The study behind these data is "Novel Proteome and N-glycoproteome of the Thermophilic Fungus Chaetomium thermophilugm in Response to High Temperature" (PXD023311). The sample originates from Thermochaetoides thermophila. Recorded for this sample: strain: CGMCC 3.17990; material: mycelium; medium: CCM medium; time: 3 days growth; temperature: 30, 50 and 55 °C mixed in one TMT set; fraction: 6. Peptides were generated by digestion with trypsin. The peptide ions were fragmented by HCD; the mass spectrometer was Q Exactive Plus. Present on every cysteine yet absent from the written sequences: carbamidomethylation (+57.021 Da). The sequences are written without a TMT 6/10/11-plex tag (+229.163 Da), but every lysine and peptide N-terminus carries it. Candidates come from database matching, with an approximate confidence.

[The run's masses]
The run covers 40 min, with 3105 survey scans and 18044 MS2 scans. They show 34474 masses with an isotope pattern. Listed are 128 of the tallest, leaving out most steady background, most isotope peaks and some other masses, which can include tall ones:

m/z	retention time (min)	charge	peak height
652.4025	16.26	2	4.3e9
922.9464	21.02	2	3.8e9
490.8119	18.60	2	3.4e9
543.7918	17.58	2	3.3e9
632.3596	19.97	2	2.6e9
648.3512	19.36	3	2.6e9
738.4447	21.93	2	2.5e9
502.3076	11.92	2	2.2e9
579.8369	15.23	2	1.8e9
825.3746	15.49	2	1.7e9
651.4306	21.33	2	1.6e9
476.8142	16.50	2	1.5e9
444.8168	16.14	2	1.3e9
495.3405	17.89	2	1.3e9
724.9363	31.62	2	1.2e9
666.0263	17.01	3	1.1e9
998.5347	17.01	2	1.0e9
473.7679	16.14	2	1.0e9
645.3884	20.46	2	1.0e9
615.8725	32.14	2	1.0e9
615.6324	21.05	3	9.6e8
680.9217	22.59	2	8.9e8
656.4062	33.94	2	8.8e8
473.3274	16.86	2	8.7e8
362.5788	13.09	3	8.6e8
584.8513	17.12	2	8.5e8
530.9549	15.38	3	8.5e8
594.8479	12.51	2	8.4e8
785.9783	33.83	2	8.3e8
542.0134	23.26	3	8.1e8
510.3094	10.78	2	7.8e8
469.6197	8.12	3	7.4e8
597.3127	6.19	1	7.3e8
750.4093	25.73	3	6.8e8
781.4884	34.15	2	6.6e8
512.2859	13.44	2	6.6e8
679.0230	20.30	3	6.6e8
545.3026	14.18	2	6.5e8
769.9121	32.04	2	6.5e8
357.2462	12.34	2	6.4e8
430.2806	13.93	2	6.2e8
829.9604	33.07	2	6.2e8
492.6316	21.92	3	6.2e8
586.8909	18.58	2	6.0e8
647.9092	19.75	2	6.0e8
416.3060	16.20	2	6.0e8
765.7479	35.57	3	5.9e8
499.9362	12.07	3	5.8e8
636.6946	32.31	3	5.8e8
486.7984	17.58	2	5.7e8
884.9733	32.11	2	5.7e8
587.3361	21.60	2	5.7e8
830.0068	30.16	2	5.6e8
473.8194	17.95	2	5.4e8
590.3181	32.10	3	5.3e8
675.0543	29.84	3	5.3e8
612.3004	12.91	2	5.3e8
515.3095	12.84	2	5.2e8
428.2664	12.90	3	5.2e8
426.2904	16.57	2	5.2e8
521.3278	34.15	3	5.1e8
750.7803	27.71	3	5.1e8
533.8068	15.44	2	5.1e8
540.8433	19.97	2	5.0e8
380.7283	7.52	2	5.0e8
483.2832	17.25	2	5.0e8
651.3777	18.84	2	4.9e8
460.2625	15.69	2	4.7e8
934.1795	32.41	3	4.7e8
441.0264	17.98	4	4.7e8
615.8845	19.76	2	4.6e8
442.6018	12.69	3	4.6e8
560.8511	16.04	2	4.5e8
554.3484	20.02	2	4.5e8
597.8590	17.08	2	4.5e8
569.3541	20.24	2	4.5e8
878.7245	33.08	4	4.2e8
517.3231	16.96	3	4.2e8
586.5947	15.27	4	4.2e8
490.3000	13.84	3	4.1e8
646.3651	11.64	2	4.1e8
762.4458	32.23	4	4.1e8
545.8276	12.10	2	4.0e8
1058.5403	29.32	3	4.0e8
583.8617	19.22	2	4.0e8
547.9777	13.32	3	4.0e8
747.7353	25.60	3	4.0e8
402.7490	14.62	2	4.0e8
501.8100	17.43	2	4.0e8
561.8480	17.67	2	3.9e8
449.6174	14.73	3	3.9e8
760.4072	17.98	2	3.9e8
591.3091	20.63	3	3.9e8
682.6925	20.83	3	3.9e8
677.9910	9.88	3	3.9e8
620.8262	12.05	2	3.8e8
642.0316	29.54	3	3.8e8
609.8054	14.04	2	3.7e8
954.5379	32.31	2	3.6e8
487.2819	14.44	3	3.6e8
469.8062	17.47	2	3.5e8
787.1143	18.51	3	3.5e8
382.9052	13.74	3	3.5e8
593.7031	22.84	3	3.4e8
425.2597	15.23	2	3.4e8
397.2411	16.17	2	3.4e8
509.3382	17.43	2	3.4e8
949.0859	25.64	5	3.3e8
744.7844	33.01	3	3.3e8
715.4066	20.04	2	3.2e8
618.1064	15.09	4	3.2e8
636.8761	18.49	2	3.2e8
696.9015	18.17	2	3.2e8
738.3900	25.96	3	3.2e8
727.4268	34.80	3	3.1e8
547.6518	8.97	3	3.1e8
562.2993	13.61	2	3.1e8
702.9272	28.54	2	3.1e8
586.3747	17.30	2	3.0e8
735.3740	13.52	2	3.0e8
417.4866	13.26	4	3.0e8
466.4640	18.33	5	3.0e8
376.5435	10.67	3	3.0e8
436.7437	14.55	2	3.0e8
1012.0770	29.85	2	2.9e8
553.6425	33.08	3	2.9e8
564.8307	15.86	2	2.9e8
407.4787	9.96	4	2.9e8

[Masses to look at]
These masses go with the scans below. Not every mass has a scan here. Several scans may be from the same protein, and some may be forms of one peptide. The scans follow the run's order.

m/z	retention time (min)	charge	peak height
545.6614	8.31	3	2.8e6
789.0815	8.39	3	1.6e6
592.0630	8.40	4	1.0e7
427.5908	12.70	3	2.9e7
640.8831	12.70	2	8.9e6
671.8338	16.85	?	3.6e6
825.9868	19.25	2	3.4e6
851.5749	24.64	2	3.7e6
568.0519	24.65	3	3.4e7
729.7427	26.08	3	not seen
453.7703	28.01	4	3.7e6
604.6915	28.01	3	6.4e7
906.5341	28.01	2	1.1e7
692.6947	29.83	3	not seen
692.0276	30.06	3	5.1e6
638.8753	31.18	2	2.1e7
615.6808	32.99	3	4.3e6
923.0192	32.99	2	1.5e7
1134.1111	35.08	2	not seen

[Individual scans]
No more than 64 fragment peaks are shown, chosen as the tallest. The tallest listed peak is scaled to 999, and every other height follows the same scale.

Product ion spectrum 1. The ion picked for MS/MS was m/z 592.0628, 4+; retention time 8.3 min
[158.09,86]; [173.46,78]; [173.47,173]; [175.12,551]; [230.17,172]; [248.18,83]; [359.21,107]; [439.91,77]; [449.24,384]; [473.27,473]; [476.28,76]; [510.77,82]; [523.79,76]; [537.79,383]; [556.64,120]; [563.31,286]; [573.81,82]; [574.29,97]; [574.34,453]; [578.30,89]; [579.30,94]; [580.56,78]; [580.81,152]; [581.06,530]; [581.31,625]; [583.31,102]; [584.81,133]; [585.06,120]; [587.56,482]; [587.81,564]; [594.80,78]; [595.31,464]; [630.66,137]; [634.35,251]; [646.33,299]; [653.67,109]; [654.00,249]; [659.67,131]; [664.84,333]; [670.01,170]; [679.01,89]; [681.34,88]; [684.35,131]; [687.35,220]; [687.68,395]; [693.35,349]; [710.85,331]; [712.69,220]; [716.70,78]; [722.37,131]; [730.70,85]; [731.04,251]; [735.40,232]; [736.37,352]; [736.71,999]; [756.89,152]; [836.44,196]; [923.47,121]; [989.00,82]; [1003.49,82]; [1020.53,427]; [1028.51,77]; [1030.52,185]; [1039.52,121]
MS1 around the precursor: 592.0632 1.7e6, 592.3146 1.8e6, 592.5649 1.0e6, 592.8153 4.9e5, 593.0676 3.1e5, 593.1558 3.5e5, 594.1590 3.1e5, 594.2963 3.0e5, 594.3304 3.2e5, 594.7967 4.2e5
Putative IDs: {"ENKDEDRPSTTASSTLR": "confident"}
Source protein: THO complex subunit 2 (CTHT_0037990, G0S891, Chaetomium thermophilum)
Assigned peaks: 587.81 -> prec-NH3^4; 175.12 -> y1; 587.56 -> prec-H2O^4; 473.27 -> b4^2; 595.31 -> b6^2; 1020.53 -> y10; 449.24 -> b7^3; 537.79 -> b5^2; 693.35 -> b15^3; 664.84 -> b7-NH3^2; 710.85 -> y13^2; 646.33 -> y12^2; 563.31 -> y5; 634.35 -> y6; 731.04 -> b16^3; 735.40 -> y7; 836.44 -> y8; 1030.52 -> b15-H2O^2; 230.17 -> tag ion; 756.89 -> b9-NH3^2; 630.66 -> b13^3; 659.67 -> b14^3; 923.47 -> y9; 1039.52 -> b15^2; 359.21 -> b1; 158.09 -> y1-NH3; 989.00 -> b14^2; 510.77 -> y10^2; 476.28 -> y4

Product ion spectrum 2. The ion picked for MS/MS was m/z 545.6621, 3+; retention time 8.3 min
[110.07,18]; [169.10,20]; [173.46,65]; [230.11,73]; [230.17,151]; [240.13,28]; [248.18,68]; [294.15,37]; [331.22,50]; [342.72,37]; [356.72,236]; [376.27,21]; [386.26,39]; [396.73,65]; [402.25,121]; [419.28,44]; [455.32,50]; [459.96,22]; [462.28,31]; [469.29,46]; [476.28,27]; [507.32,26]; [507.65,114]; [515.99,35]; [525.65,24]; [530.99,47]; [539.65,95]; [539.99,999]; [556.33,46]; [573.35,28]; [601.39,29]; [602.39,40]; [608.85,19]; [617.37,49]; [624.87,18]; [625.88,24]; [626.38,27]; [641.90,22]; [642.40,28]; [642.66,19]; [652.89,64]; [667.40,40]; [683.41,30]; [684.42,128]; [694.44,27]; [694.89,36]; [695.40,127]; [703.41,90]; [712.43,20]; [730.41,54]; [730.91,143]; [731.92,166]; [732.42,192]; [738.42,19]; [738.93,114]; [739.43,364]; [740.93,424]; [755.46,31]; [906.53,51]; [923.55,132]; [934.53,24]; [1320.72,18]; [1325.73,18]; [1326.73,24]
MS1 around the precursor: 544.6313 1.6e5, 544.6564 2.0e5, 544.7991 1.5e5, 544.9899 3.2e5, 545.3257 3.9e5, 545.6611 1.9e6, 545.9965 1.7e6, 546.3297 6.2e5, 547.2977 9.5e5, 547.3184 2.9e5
Putative IDs: {"TAPGRPAAPKPN": "confident"}
Source protein: Putative LAS seventeen-binding protein (CTHT_0044180, G0S914, Chaetomium thermophilum)
Assigned peaks: 539.99 -> prec-NH3^3; 356.72 -> b5^2; 230.17 -> tag ion; 923.55 -> y7; 684.42 -> y4; 695.40 -> b5-NH3; 402.25 -> b2; 539.65 -> prec-H2O^3; 230.11 -> y2; 396.73 -> b6-NH3^2; 652.89 -> y11^2; 906.53 -> y7-NH3; 331.22 -> b1; 455.32 -> int. PK; 617.37 -> y10^2; 556.33 -> b4; 667.40 -> y4-NH3; 342.72 -> y4^2; 755.46 -> y5; 462.28 -> y7^2; 240.13 -> int. PAA; 694.44 -> int. PAAPK; 476.28 -> b8^2; 934.53 -> b8-NH3; 169.10 -> int. AP; 712.43 -> b5; 608.85 -> y10-NH3^2; 738.42 -> y5-NH3

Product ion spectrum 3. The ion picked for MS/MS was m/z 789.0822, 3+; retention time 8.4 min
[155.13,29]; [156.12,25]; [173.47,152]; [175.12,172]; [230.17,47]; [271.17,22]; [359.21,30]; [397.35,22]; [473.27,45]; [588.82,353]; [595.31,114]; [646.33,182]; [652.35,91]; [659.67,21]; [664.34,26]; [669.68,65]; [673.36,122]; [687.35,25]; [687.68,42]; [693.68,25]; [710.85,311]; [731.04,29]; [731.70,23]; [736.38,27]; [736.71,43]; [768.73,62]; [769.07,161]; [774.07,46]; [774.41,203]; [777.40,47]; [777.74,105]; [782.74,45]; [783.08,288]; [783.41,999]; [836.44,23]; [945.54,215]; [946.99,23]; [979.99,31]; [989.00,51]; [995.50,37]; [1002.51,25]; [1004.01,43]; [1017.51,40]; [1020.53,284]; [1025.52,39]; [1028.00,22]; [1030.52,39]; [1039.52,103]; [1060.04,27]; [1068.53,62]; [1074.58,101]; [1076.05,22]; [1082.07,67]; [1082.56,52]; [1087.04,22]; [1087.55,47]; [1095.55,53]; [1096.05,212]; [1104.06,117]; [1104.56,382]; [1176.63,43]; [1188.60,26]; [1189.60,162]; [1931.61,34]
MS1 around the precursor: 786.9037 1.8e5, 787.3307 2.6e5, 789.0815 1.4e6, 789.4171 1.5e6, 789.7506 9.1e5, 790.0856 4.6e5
Same neutral mass as scan 1, in a different charge state and at about the same time. Recurring here: scan 1's b6^2, b14^2, b15^2, y1, y8, y10, y12^2 and y13^2.
Putative IDs: {"ENKDEDRPSTTASSTLR": "confident"}
Source protein: THO complex subunit 2 (CTHT_0037990, G0S891, Chaetomium thermophilum)
Assigned peaks: 783.41 -> prec-NH3^3; 588.82 -> y11^2; 710.85 -> y13^2; 783.08 -> prec-H2O^3; 1020.53 -> y10; 945.54 -> b4; 1096.05 -> b16^2; 646.33 -> y12^2; 175.12 -> y1; 1189.60 -> b6; 673.36 -> b7^2; 595.31 -> b6^2; 1039.52 -> b15^2; 1074.58 -> b5; 669.68 -> y16^3; 989.00 -> b14^2; 230.17 -> tag ion; 1087.55 -> b16-NH3^2; 473.27 -> b4^2; 1004.01 -> y16^2; 1176.63 -> y11; 1030.52 -> b15-H2O^2; 995.50 -> y16-NH3^2; 979.99 -> b14-H2O^2; 359.21 -> b1; 1002.51 -> y10-H2O; 946.99 -> y15^2; 836.44 -> y8; 1087.04 -> b16-H2O^2; 271.17 -> y2-NH3

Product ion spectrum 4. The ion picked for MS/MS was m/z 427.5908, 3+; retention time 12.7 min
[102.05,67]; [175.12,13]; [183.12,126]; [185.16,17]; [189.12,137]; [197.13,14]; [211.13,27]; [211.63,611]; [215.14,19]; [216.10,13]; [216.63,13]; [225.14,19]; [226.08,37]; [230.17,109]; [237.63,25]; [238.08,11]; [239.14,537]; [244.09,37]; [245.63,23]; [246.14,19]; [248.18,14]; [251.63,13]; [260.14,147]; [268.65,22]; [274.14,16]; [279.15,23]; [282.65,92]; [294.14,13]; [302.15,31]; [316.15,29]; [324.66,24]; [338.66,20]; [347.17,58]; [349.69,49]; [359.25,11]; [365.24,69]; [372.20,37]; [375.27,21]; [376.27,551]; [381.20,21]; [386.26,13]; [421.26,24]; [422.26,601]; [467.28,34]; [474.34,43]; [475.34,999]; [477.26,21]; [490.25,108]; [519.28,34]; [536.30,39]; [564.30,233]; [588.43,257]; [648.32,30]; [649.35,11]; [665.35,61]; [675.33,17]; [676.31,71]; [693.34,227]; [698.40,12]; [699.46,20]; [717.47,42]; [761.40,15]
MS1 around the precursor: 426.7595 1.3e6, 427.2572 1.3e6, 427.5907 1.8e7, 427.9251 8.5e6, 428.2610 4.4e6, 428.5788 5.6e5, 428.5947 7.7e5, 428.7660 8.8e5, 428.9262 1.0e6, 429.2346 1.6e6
Putative IDs: {"NGYEIVK": "probable"}
Source protein: Metallo-beta-lactamase domain-containing protein (CTHT_0049470, G0SBA0, Chaetomium thermophilum)
Assigned peaks: 475.34 -> y2; 376.27 -> y1; 588.43 -> y3; 564.30 -> b3; 693.34 -> b4; 230.17 -> tag ion; 676.31 -> b4-NH3; 102.05 -> immonium E; 665.35 -> a4; 717.47 -> y4; 536.30 -> a3; 699.46 -> y4-H2O; 675.33 -> b4-H2O; 359.25 -> y1-NH3

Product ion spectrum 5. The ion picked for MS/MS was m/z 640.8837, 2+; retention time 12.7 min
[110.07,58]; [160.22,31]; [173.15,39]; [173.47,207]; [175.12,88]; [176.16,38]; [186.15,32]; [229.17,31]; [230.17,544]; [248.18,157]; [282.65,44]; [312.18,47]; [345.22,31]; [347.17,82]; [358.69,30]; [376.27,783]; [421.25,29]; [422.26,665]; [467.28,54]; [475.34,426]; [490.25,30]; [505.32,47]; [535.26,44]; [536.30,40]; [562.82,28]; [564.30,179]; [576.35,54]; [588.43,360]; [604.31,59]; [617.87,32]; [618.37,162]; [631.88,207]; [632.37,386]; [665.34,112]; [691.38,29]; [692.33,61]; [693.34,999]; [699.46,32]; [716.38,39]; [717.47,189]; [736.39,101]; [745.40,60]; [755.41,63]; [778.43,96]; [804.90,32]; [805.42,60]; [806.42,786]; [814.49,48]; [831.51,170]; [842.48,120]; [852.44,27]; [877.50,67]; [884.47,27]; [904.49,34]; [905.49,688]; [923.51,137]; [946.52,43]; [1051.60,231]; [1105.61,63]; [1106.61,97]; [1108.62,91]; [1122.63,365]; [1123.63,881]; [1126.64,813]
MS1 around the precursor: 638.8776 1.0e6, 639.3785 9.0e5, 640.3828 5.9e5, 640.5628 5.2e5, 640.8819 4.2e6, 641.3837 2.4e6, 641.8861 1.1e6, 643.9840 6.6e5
The same neutral mass as scan 4, in a different charge state and at about the same time. Recurring here: scan 4's b3, b4, y1, y2, y3 and y4.
Putative IDs: {"NGYEIVK": "probable"}
Source protein: Metallo-beta-lactamase domain-containing protein (CTHT_0049470, G0SBA0, Chaetomium thermophilum)
Assigned peaks: 693.34 -> b4; 806.42 -> b5; 376.27 -> y1; 905.49 -> b6; 230.17 -> tag ion; 475.34 -> y2; 632.37 -> prec-NH3^2; 588.43 -> y3; 631.88 -> prec-H2O^2; 717.47 -> y4; 564.30 -> b3; 665.34 -> a4; 778.43 -> a5; 536.30 -> a3; 699.46 -> y4-H2O

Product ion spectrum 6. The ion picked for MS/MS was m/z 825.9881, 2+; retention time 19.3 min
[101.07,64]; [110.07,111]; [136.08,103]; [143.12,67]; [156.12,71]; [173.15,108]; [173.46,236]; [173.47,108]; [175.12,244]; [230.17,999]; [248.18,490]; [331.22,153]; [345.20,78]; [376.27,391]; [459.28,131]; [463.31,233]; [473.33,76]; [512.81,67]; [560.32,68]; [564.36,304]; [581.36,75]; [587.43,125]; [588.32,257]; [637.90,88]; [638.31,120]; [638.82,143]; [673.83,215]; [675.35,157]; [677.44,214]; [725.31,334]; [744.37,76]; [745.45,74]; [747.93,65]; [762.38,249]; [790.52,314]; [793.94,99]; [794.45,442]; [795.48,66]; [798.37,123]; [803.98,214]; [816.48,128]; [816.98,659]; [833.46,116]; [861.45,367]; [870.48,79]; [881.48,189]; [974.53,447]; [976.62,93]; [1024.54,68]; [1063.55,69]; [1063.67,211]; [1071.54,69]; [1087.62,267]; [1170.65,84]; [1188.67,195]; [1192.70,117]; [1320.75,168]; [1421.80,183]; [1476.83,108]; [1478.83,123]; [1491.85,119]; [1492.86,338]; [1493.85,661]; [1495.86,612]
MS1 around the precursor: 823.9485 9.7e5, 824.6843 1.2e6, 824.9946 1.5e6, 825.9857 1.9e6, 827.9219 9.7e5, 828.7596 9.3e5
Putative IDs: {"TQESSVLLTSK": "confident"}
Source protein: THO complex subunit 2 (CTHT_0037990, G0S891, Chaetomium thermophilum)
Assigned peaks: 230.17 -> tag ion; 816.98 -> prec-H2O^2; 974.53 -> b7; 376.27 -> y1; 861.45 -> b6; 790.52 -> y5; 564.36 -> y3; 1087.62 -> b8; 588.32 -> b3; 762.38 -> b5; 463.31 -> y2; 677.44 -> y4; 1063.67 -> y8; 1188.67 -> b9; 1320.75 -> y10; 675.35 -> b4; 331.22 -> b1; 459.28 -> b2; 1192.70 -> y9; 833.46 -> a6; 976.62 -> y7; 1170.65 -> b9-H2O; 744.37 -> b5-H2O; 560.32 -> a3; 101.07 -> immonium Q

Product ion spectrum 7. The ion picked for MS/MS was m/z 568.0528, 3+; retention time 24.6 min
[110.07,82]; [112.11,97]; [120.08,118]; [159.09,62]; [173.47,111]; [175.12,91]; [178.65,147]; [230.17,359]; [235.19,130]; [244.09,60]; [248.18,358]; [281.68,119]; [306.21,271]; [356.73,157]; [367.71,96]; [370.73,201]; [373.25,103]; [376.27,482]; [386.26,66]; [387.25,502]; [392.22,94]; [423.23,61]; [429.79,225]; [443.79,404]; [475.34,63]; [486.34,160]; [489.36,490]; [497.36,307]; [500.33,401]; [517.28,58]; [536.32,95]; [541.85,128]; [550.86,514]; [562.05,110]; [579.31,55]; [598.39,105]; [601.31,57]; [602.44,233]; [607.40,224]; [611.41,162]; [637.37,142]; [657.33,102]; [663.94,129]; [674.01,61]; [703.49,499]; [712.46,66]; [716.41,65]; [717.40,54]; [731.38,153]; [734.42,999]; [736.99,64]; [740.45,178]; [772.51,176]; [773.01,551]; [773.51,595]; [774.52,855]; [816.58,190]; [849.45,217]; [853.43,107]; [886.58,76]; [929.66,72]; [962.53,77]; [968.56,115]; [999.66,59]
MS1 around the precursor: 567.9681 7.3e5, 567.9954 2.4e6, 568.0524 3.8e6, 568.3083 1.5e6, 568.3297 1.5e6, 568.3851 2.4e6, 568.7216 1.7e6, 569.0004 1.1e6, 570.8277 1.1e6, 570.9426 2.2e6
Putative IDs: {"KGEIITILK": "confident"}
Source protein: Putative LAS seventeen-binding protein (CTHT_0044180, G0S914, Chaetomium thermophilum)
Assigned peaks: 550.86 -> b6^2; 387.25 -> b3^2; 703.49 -> y4; 489.36 -> y2; 376.27 -> y1; 443.79 -> b4^2; 500.33 -> b5^2; 230.17 -> tag ion; 602.44 -> y3; 607.40 -> b7^2; 816.58 -> y5; 663.94 -> b8^2; 541.85 -> b6-H2O^2; 562.05 -> prec-H2O^3; 598.39 -> b7-H2O^2; 886.58 -> b4; 929.66 -> y6; 999.66 -> b5

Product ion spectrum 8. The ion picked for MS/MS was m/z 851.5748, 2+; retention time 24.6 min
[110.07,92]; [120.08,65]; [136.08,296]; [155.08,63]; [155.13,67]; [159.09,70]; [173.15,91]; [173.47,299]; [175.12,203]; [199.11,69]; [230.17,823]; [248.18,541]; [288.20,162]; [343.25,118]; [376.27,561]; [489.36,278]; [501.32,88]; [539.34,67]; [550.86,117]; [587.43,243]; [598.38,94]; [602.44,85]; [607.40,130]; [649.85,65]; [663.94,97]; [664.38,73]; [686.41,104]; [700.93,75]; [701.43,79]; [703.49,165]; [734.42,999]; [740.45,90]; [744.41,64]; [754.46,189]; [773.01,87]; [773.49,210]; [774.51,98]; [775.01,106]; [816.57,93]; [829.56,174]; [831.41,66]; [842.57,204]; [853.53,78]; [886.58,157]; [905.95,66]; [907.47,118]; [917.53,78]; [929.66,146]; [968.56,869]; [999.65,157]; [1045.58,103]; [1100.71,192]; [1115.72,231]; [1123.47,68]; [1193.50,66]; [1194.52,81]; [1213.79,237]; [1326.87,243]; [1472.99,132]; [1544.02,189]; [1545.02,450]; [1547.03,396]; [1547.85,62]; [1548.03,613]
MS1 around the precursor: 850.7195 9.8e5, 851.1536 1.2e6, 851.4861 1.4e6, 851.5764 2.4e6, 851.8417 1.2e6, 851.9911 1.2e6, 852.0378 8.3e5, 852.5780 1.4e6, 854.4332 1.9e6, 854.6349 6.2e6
Same neutral mass as scan 7, at another charge and at about the same time. Shared peaks include that scan's b7^2, b8^2, y1, y2, y3, y4, y5 and y6.
Putative IDs: {"KGEIITILK": "confident"}
Source protein: Putative LAS seventeen-binding protein (CTHT_0044180, G0S914, Chaetomium thermophilum)
Assigned peaks: 230.17 -> tag ion; 376.27 -> y1; 489.36 -> y2; 587.43 -> b1; 1326.87 -> b8; 1213.79 -> b7; 1115.72 -> y8; 773.49 -> b3; 842.57 -> prec-H2O^2; 1100.71 -> b6; 703.49 -> y4; 999.65 -> b5; 886.58 -> b4; 929.66 -> y6; 607.40 -> b7^2; 550.86 -> b6^2; 663.94 -> b8^2; 816.57 -> y5; 602.44 -> y3

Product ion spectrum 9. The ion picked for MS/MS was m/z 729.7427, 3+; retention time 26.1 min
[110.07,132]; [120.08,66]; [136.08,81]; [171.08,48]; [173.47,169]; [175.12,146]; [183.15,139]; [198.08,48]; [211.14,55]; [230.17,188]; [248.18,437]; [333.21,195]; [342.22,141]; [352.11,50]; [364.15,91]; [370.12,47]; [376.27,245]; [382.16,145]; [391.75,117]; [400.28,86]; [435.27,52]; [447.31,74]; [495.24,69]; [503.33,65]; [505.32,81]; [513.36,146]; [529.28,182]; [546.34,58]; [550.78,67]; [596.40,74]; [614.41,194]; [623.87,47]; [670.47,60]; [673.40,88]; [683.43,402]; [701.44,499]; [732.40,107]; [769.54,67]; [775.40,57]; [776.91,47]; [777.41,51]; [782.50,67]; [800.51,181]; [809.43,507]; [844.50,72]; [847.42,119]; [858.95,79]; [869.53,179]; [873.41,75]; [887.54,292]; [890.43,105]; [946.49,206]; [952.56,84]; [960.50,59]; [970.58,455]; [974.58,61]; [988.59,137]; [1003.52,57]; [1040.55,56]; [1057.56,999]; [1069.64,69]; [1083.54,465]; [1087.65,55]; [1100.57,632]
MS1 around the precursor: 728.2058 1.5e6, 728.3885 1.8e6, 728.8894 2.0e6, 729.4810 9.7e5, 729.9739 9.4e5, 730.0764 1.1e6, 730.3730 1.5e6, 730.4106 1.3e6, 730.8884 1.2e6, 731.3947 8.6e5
Putative IDs: unknown

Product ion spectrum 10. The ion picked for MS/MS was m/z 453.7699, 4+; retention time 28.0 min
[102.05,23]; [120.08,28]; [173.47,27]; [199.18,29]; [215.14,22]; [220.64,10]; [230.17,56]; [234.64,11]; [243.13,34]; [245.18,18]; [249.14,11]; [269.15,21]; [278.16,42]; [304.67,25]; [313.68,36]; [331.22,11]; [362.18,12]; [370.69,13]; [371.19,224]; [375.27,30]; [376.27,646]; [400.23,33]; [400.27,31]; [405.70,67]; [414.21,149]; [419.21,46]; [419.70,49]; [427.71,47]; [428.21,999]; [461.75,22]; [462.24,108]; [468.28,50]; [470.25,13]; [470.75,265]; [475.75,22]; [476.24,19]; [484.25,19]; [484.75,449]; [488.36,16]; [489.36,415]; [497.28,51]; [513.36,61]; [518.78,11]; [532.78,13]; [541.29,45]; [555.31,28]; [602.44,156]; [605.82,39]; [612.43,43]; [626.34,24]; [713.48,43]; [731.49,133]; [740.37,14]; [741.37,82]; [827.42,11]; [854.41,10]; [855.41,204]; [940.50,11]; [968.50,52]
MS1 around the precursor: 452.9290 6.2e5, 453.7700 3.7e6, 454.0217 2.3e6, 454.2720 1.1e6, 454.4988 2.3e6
Putative IDs: {"THSADNILELIK": "confident"}
Source protein: Metallo-beta-lactamase domain-containing protein (CTHT_0049470, G0SBA0, Chaetomium thermophilum)
Assigned peaks: 428.21 -> b6^2; 376.27 -> y1; 484.75 -> b7^2; 489.36 -> y2; 371.19 -> b5^2; 855.41 -> b6; 602.44 -> y3; 731.49 -> y4; 741.37 -> b5; 230.17 -> tag ion; 968.50 -> b7; 468.28 -> b2; 419.70 -> b6-NH3^2; 419.21 -> b6-H2O^2; 541.29 -> b8^2; 713.48 -> y4-H2O; 278.16 -> b3^2; 605.82 -> b9^2; 313.68 -> b4^2; 243.13 -> int. LE; 555.31 -> b3; 304.67 -> b4-H2O^2; 626.34 -> b4; 102.05 -> immonium E; 215.14 -> int. LE-CO; 475.75 -> b7-H2O^2; 269.15 -> b3-H2O^2; 476.24 -> b7-NH3^2; 245.18 -> y2^2; 532.78 -> b8-NH3^2; 362.18 -> b5-H2O^2; 940.50 -> a7; 234.64 -> b2^2; 827.42 -> a6; 331.22 -> b1

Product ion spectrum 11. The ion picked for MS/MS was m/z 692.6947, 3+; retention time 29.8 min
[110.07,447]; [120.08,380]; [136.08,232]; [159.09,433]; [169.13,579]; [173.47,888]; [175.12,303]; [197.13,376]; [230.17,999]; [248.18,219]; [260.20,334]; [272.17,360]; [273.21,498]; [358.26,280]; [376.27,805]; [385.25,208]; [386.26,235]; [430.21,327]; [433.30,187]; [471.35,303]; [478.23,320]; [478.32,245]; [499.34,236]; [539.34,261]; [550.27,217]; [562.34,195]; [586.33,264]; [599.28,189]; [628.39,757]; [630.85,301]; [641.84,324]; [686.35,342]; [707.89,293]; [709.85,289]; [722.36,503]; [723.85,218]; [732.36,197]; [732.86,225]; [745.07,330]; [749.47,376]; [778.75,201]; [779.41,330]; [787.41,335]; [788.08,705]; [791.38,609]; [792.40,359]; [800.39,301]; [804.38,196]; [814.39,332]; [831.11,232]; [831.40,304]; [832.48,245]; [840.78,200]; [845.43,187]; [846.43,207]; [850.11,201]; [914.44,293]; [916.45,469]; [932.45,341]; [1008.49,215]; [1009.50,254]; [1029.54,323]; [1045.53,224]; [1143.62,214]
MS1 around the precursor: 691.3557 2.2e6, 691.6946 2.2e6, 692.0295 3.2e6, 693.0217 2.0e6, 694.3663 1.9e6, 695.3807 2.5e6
Putative IDs: {"ADQTADTLLEECILPR via the M+2 peak": "confident"}
Source protein: THO complex subunit 2 (CTHT_0037990, G0S891, Chaetomium thermophilum)
Assigned peaks: 230.17 -> tag ion; 273.21 -> a1; 916.45 -> y7; 272.17 -> y2; 686.35 -> prec-NH3^3; 932.45 -> b7; 787.41 -> y6; 1029.54 -> y8; 831.40 -> b6; 175.12 -> y1; 914.44 -> b7-H2O; 1045.53 -> b8; 385.25 -> y3

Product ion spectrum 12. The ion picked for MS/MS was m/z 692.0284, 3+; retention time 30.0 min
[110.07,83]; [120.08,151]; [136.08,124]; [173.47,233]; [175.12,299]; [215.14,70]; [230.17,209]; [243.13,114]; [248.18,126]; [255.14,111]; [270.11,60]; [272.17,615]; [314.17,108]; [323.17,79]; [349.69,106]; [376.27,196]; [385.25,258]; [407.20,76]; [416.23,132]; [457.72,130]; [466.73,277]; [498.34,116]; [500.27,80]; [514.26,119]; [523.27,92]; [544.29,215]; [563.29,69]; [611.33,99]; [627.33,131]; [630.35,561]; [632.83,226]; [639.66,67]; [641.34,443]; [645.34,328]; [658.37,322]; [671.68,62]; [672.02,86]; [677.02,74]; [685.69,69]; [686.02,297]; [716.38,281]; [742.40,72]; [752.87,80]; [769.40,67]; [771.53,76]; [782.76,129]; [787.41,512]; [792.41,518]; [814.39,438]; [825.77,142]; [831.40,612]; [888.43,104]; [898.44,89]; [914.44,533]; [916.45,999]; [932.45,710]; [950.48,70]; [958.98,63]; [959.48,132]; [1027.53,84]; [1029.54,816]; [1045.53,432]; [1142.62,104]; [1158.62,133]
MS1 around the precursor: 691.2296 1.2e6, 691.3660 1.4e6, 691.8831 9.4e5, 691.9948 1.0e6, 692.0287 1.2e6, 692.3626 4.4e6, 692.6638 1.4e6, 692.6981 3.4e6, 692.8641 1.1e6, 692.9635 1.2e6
Putative IDs: {"ADQTADTLLEECILPR": "confident"}
Source protein: THO complex subunit 2 (CTHT_0037990, G0S891, Chaetomium thermophilum)
Assigned peaks: 916.45 -> y7; 1029.54 -> y8; 932.45 -> b7; 272.17 -> y2; 831.40 -> b6; 914.44 -> b7-H2O; 787.41 -> y6; 641.34 -> y5-NH3; 1045.53 -> b8; 645.34 -> b4; 658.37 -> y5; 175.12 -> y1; 686.02 -> prec-H2O^3; 716.38 -> b5; 385.25 -> y3; 544.29 -> b3; 230.17 -> tag ion; 1158.62 -> b9; 416.23 -> b2; 627.33 -> b4-H2O; 498.34 -> y4; 243.13 -> int. LE; 255.14 -> y2-NH3; 1142.62 -> y9; 898.44 -> y7-H2O; 1027.53 -> b8-H2O; 215.14 -> int. TL; 769.40 -> y6-H2O

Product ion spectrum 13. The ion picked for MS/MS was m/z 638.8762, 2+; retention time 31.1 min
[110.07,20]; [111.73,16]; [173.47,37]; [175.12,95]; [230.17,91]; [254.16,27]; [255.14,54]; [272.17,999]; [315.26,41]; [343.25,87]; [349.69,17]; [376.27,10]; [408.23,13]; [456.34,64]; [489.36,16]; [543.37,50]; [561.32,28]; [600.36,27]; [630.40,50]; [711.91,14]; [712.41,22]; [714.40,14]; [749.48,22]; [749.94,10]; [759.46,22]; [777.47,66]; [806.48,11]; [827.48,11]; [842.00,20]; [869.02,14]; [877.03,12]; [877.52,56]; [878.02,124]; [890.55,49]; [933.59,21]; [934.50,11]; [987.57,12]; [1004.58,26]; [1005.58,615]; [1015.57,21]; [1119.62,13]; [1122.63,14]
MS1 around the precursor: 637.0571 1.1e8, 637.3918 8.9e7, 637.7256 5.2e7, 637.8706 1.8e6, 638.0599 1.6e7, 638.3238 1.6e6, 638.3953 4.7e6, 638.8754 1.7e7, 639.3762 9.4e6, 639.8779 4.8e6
Putative IDs: {"ILSSFIDPR": "confident"}
Source protein: Putative LAS seventeen-binding protein (CTHT_0044180, G0S914, Chaetomium thermophilum)
Assigned peaks: 272.17 -> y2; 1005.58 -> b7; 175.12 -> y1; 230.17 -> tag ion; 343.25 -> b1; 777.47 -> b5; 456.34 -> b2; 255.14 -> y2-NH3; 543.37 -> b3; 630.40 -> b4; 890.55 -> b6; 315.26 -> a1; 254.16 -> y2-H2O; 749.48 -> a5; 759.46 -> b5-H2O; 987.57 -> b7-H2O; 934.50 -> y8

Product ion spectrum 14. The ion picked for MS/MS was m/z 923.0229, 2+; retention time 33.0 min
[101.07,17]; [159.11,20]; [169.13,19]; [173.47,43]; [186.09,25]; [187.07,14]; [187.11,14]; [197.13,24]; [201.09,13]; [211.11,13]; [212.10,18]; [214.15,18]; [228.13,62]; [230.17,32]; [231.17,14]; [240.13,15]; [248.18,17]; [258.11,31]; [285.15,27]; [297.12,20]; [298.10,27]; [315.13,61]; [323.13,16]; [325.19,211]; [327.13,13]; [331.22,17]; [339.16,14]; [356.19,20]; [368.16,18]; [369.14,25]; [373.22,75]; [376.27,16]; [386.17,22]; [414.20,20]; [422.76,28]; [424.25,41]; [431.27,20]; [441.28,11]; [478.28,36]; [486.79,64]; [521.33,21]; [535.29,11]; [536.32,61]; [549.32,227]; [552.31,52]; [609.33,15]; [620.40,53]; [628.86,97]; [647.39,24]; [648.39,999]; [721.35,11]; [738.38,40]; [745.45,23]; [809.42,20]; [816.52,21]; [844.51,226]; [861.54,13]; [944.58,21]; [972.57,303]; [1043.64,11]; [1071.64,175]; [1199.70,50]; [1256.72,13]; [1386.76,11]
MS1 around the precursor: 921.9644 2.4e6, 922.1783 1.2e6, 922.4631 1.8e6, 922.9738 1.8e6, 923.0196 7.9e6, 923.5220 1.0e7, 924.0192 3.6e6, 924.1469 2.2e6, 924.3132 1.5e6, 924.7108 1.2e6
Putative IDs: {"TFAVPVQVQGEAASVL": "probable"}
Source protein: Metallo-beta-lactamase domain-containing protein (CTHT_0049470, G0SBA0, Chaetomium thermophilum)
Assigned peaks: 648.39 -> b4; 972.57 -> b7; 549.32 -> b3; 844.51 -> b6; 325.19 -> int. PVQ; 1071.64 -> b8; 228.13 -> int. VQ; 315.13 -> int. QGE; 620.40 -> a4; 552.31 -> int. PVQVQ; 1199.70 -> b9; 424.25 -> int. VPVQ; 478.28 -> b2; 230.17 -> tag ion; 258.11 -> int. GEA; 285.15 -> int. VQG; 186.09 -> int. QG; 197.13 -> int. VP; 745.45 -> b5; 386.17 -> int. QGEA; 816.52 -> a6; 944.58 -> a7; 521.33 -> a3; 414.20 -> int. VQGE; 297.12 -> int. QGE-H2O; 159.11 -> int. SV-CO; 356.19 -> int. QVQ; 169.13 -> int. VP-CO; 331.22 -> b1; 101.07 -> immonium Q; 609.33 -> int. PVQVQG; 187.07 -> int. GE; 187.11 -> int. SV; 231.17 -> y2; 201.09 -> int. EA; 1256.72 -> b10; 1043.64 -> a8

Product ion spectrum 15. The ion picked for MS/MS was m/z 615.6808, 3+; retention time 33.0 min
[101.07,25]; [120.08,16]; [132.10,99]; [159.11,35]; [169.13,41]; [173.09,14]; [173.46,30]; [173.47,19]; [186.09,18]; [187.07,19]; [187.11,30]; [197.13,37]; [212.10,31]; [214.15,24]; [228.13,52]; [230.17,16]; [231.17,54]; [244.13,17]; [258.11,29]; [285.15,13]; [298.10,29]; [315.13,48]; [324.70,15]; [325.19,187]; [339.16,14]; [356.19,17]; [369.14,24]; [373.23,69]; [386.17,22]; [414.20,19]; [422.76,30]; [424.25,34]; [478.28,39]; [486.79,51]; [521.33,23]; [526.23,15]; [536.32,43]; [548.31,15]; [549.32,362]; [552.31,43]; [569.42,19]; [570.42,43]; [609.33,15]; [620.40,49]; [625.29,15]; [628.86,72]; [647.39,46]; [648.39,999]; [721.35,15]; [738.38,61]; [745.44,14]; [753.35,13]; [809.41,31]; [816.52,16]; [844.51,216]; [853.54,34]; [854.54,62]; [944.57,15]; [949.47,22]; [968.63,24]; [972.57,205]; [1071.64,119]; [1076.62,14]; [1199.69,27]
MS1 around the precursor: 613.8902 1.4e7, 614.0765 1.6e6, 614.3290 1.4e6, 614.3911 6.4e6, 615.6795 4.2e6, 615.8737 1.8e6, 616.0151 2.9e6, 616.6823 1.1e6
The same neutral mass as scan 14, in a different charge state and at about the same time. Recurring here: that scan's b3, b4, b5, b6, b7, b8, b9 and y2.
Putative IDs: {"TFAVPVQVQGEAASVL": "confident"}
Source protein: Metallo-beta-lactamase domain-containing protein (CTHT_0049470, G0SBA0, Chaetomium thermophilum)
Assigned peaks: 648.39 -> b4; 549.32 -> b3; 844.51 -> b6; 972.57 -> b7; 325.19 -> int. PVQ; 1071.64 -> b8; 132.10 -> y1; 231.17 -> y2; 228.13 -> int. VQ; 620.40 -> a4; 315.13 -> int. QGE; 552.31 -> int. PVQVQ; 169.13 -> int. VP-CO; 478.28 -> b2; 197.13 -> int. VP; 159.11 -> int. SV-CO; 424.25 -> int. VPVQ; 187.11 -> int. SV; 258.11 -> int. GEA; 1199.69 -> b9; 101.07 -> immonium Q; 521.33 -> a3; 386.17 -> int. QGEA; 414.20 -> int. VQGE; 187.07 -> int. GE; 186.09 -> int. QG; 356.19 -> int. QVQ; 816.52 -> a6; 120.08 -> immonium F; 230.17 -> tag ion; 944.57 -> a7; 609.33 -> int. PVQVQG; 745.44 -> b5; 285.15 -> int. VQG

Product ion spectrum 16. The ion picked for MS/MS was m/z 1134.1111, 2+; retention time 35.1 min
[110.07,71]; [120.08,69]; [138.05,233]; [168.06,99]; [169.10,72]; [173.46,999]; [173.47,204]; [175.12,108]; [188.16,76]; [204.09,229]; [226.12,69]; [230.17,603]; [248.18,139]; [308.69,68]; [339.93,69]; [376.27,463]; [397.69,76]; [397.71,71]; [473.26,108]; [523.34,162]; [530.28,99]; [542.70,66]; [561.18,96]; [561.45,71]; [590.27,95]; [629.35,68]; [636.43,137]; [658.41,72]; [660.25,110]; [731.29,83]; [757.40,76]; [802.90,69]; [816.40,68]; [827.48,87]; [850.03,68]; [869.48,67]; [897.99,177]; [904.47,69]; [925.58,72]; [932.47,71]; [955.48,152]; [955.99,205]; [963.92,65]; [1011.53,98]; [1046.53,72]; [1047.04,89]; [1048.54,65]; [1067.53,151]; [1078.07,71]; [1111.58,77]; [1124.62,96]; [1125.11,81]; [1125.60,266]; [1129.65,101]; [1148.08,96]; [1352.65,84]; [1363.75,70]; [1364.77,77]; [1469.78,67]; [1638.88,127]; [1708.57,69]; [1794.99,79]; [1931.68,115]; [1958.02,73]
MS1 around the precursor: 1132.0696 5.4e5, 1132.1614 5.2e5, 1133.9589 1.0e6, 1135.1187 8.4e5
Putative IDs: unknown

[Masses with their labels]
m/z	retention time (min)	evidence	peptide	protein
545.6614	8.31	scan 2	TAPGRPAAPKPN	Putative LAS seventeen-binding protein (G0S914)
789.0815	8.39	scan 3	ENKDEDRPSTTASSTLR	THO complex subunit 2 (G0S891)
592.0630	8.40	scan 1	ENKDEDRPSTTASSTLR	THO complex subunit 2 (G0S891)
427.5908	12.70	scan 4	NGYEIVK	Metallo-beta-lactamase domain-containing protein (G0SBA0)
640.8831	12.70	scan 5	NGYEIVK	Metallo-beta-lactamase domain-containing protein (G0SBA0)
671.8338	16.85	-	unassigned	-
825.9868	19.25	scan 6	TQESSVLLTSK	THO complex subunit 2 (G0S891)
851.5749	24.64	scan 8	KGEIITILK	Putative LAS seventeen-binding protein (G0S914)
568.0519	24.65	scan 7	KGEIITILK	Putative LAS seventeen-binding protein (G0S914)
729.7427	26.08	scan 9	unassigned	-
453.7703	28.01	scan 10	THSADNILELIK	Metallo-beta-lactamase domain-containing protein (G0SBA0)
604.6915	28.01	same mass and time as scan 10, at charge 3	THSADNILELIK	Metallo-beta-lactamase domain-containing protein (G0SBA0)
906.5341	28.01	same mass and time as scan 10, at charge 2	THSADNILELIK	Metallo-beta-lactamase domain-containing protein (G0SBA0)
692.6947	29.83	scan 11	ADQTADTLLEECILPR via the M+2 peak	THO complex subunit 2 (G0S891)
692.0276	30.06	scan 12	ADQTADTLLEECILPR	THO complex subunit 2 (G0S891)
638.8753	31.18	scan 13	ILSSFIDPR	Putative LAS seventeen-binding protein (G0S914)
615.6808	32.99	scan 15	TFAVPVQVQGEAASVL	Metallo-beta-lactamase domain-containing protein (G0SBA0)
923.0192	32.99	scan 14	TFAVPVQVQGEAASVL	Metallo-beta-lactamase domain-containing protein (G0SBA0)
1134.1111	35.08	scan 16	unassigned	-

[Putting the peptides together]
- Scans 1, 3, 6, 11 and 12: 3 peptides of THO complex subunit 2 (CTHT_0037990, G0S891, Chaetomium thermophilum). These scans cover residues 930-940, 1312-1327 and 1581-1597 of its 2651 residues.
- Scans 2, 7, 8 and 13: 3 peptides of Putative LAS seventeen-binding protein (CTHT_0044180, G0S914, Chaetomium thermophilum). These scans cover residues 21-29, 331-342 and 373-381 of its 410 residues.
- Scans 4, 5, 10, 14 and 15: 3 peptides of Metallo-beta-lactamase domain-containing protein (CTHT_0049470, G0SBA0, Chaetomium thermophilum). These scans cover residues 146-157, 159-165 and 389-404 of its 404 residues.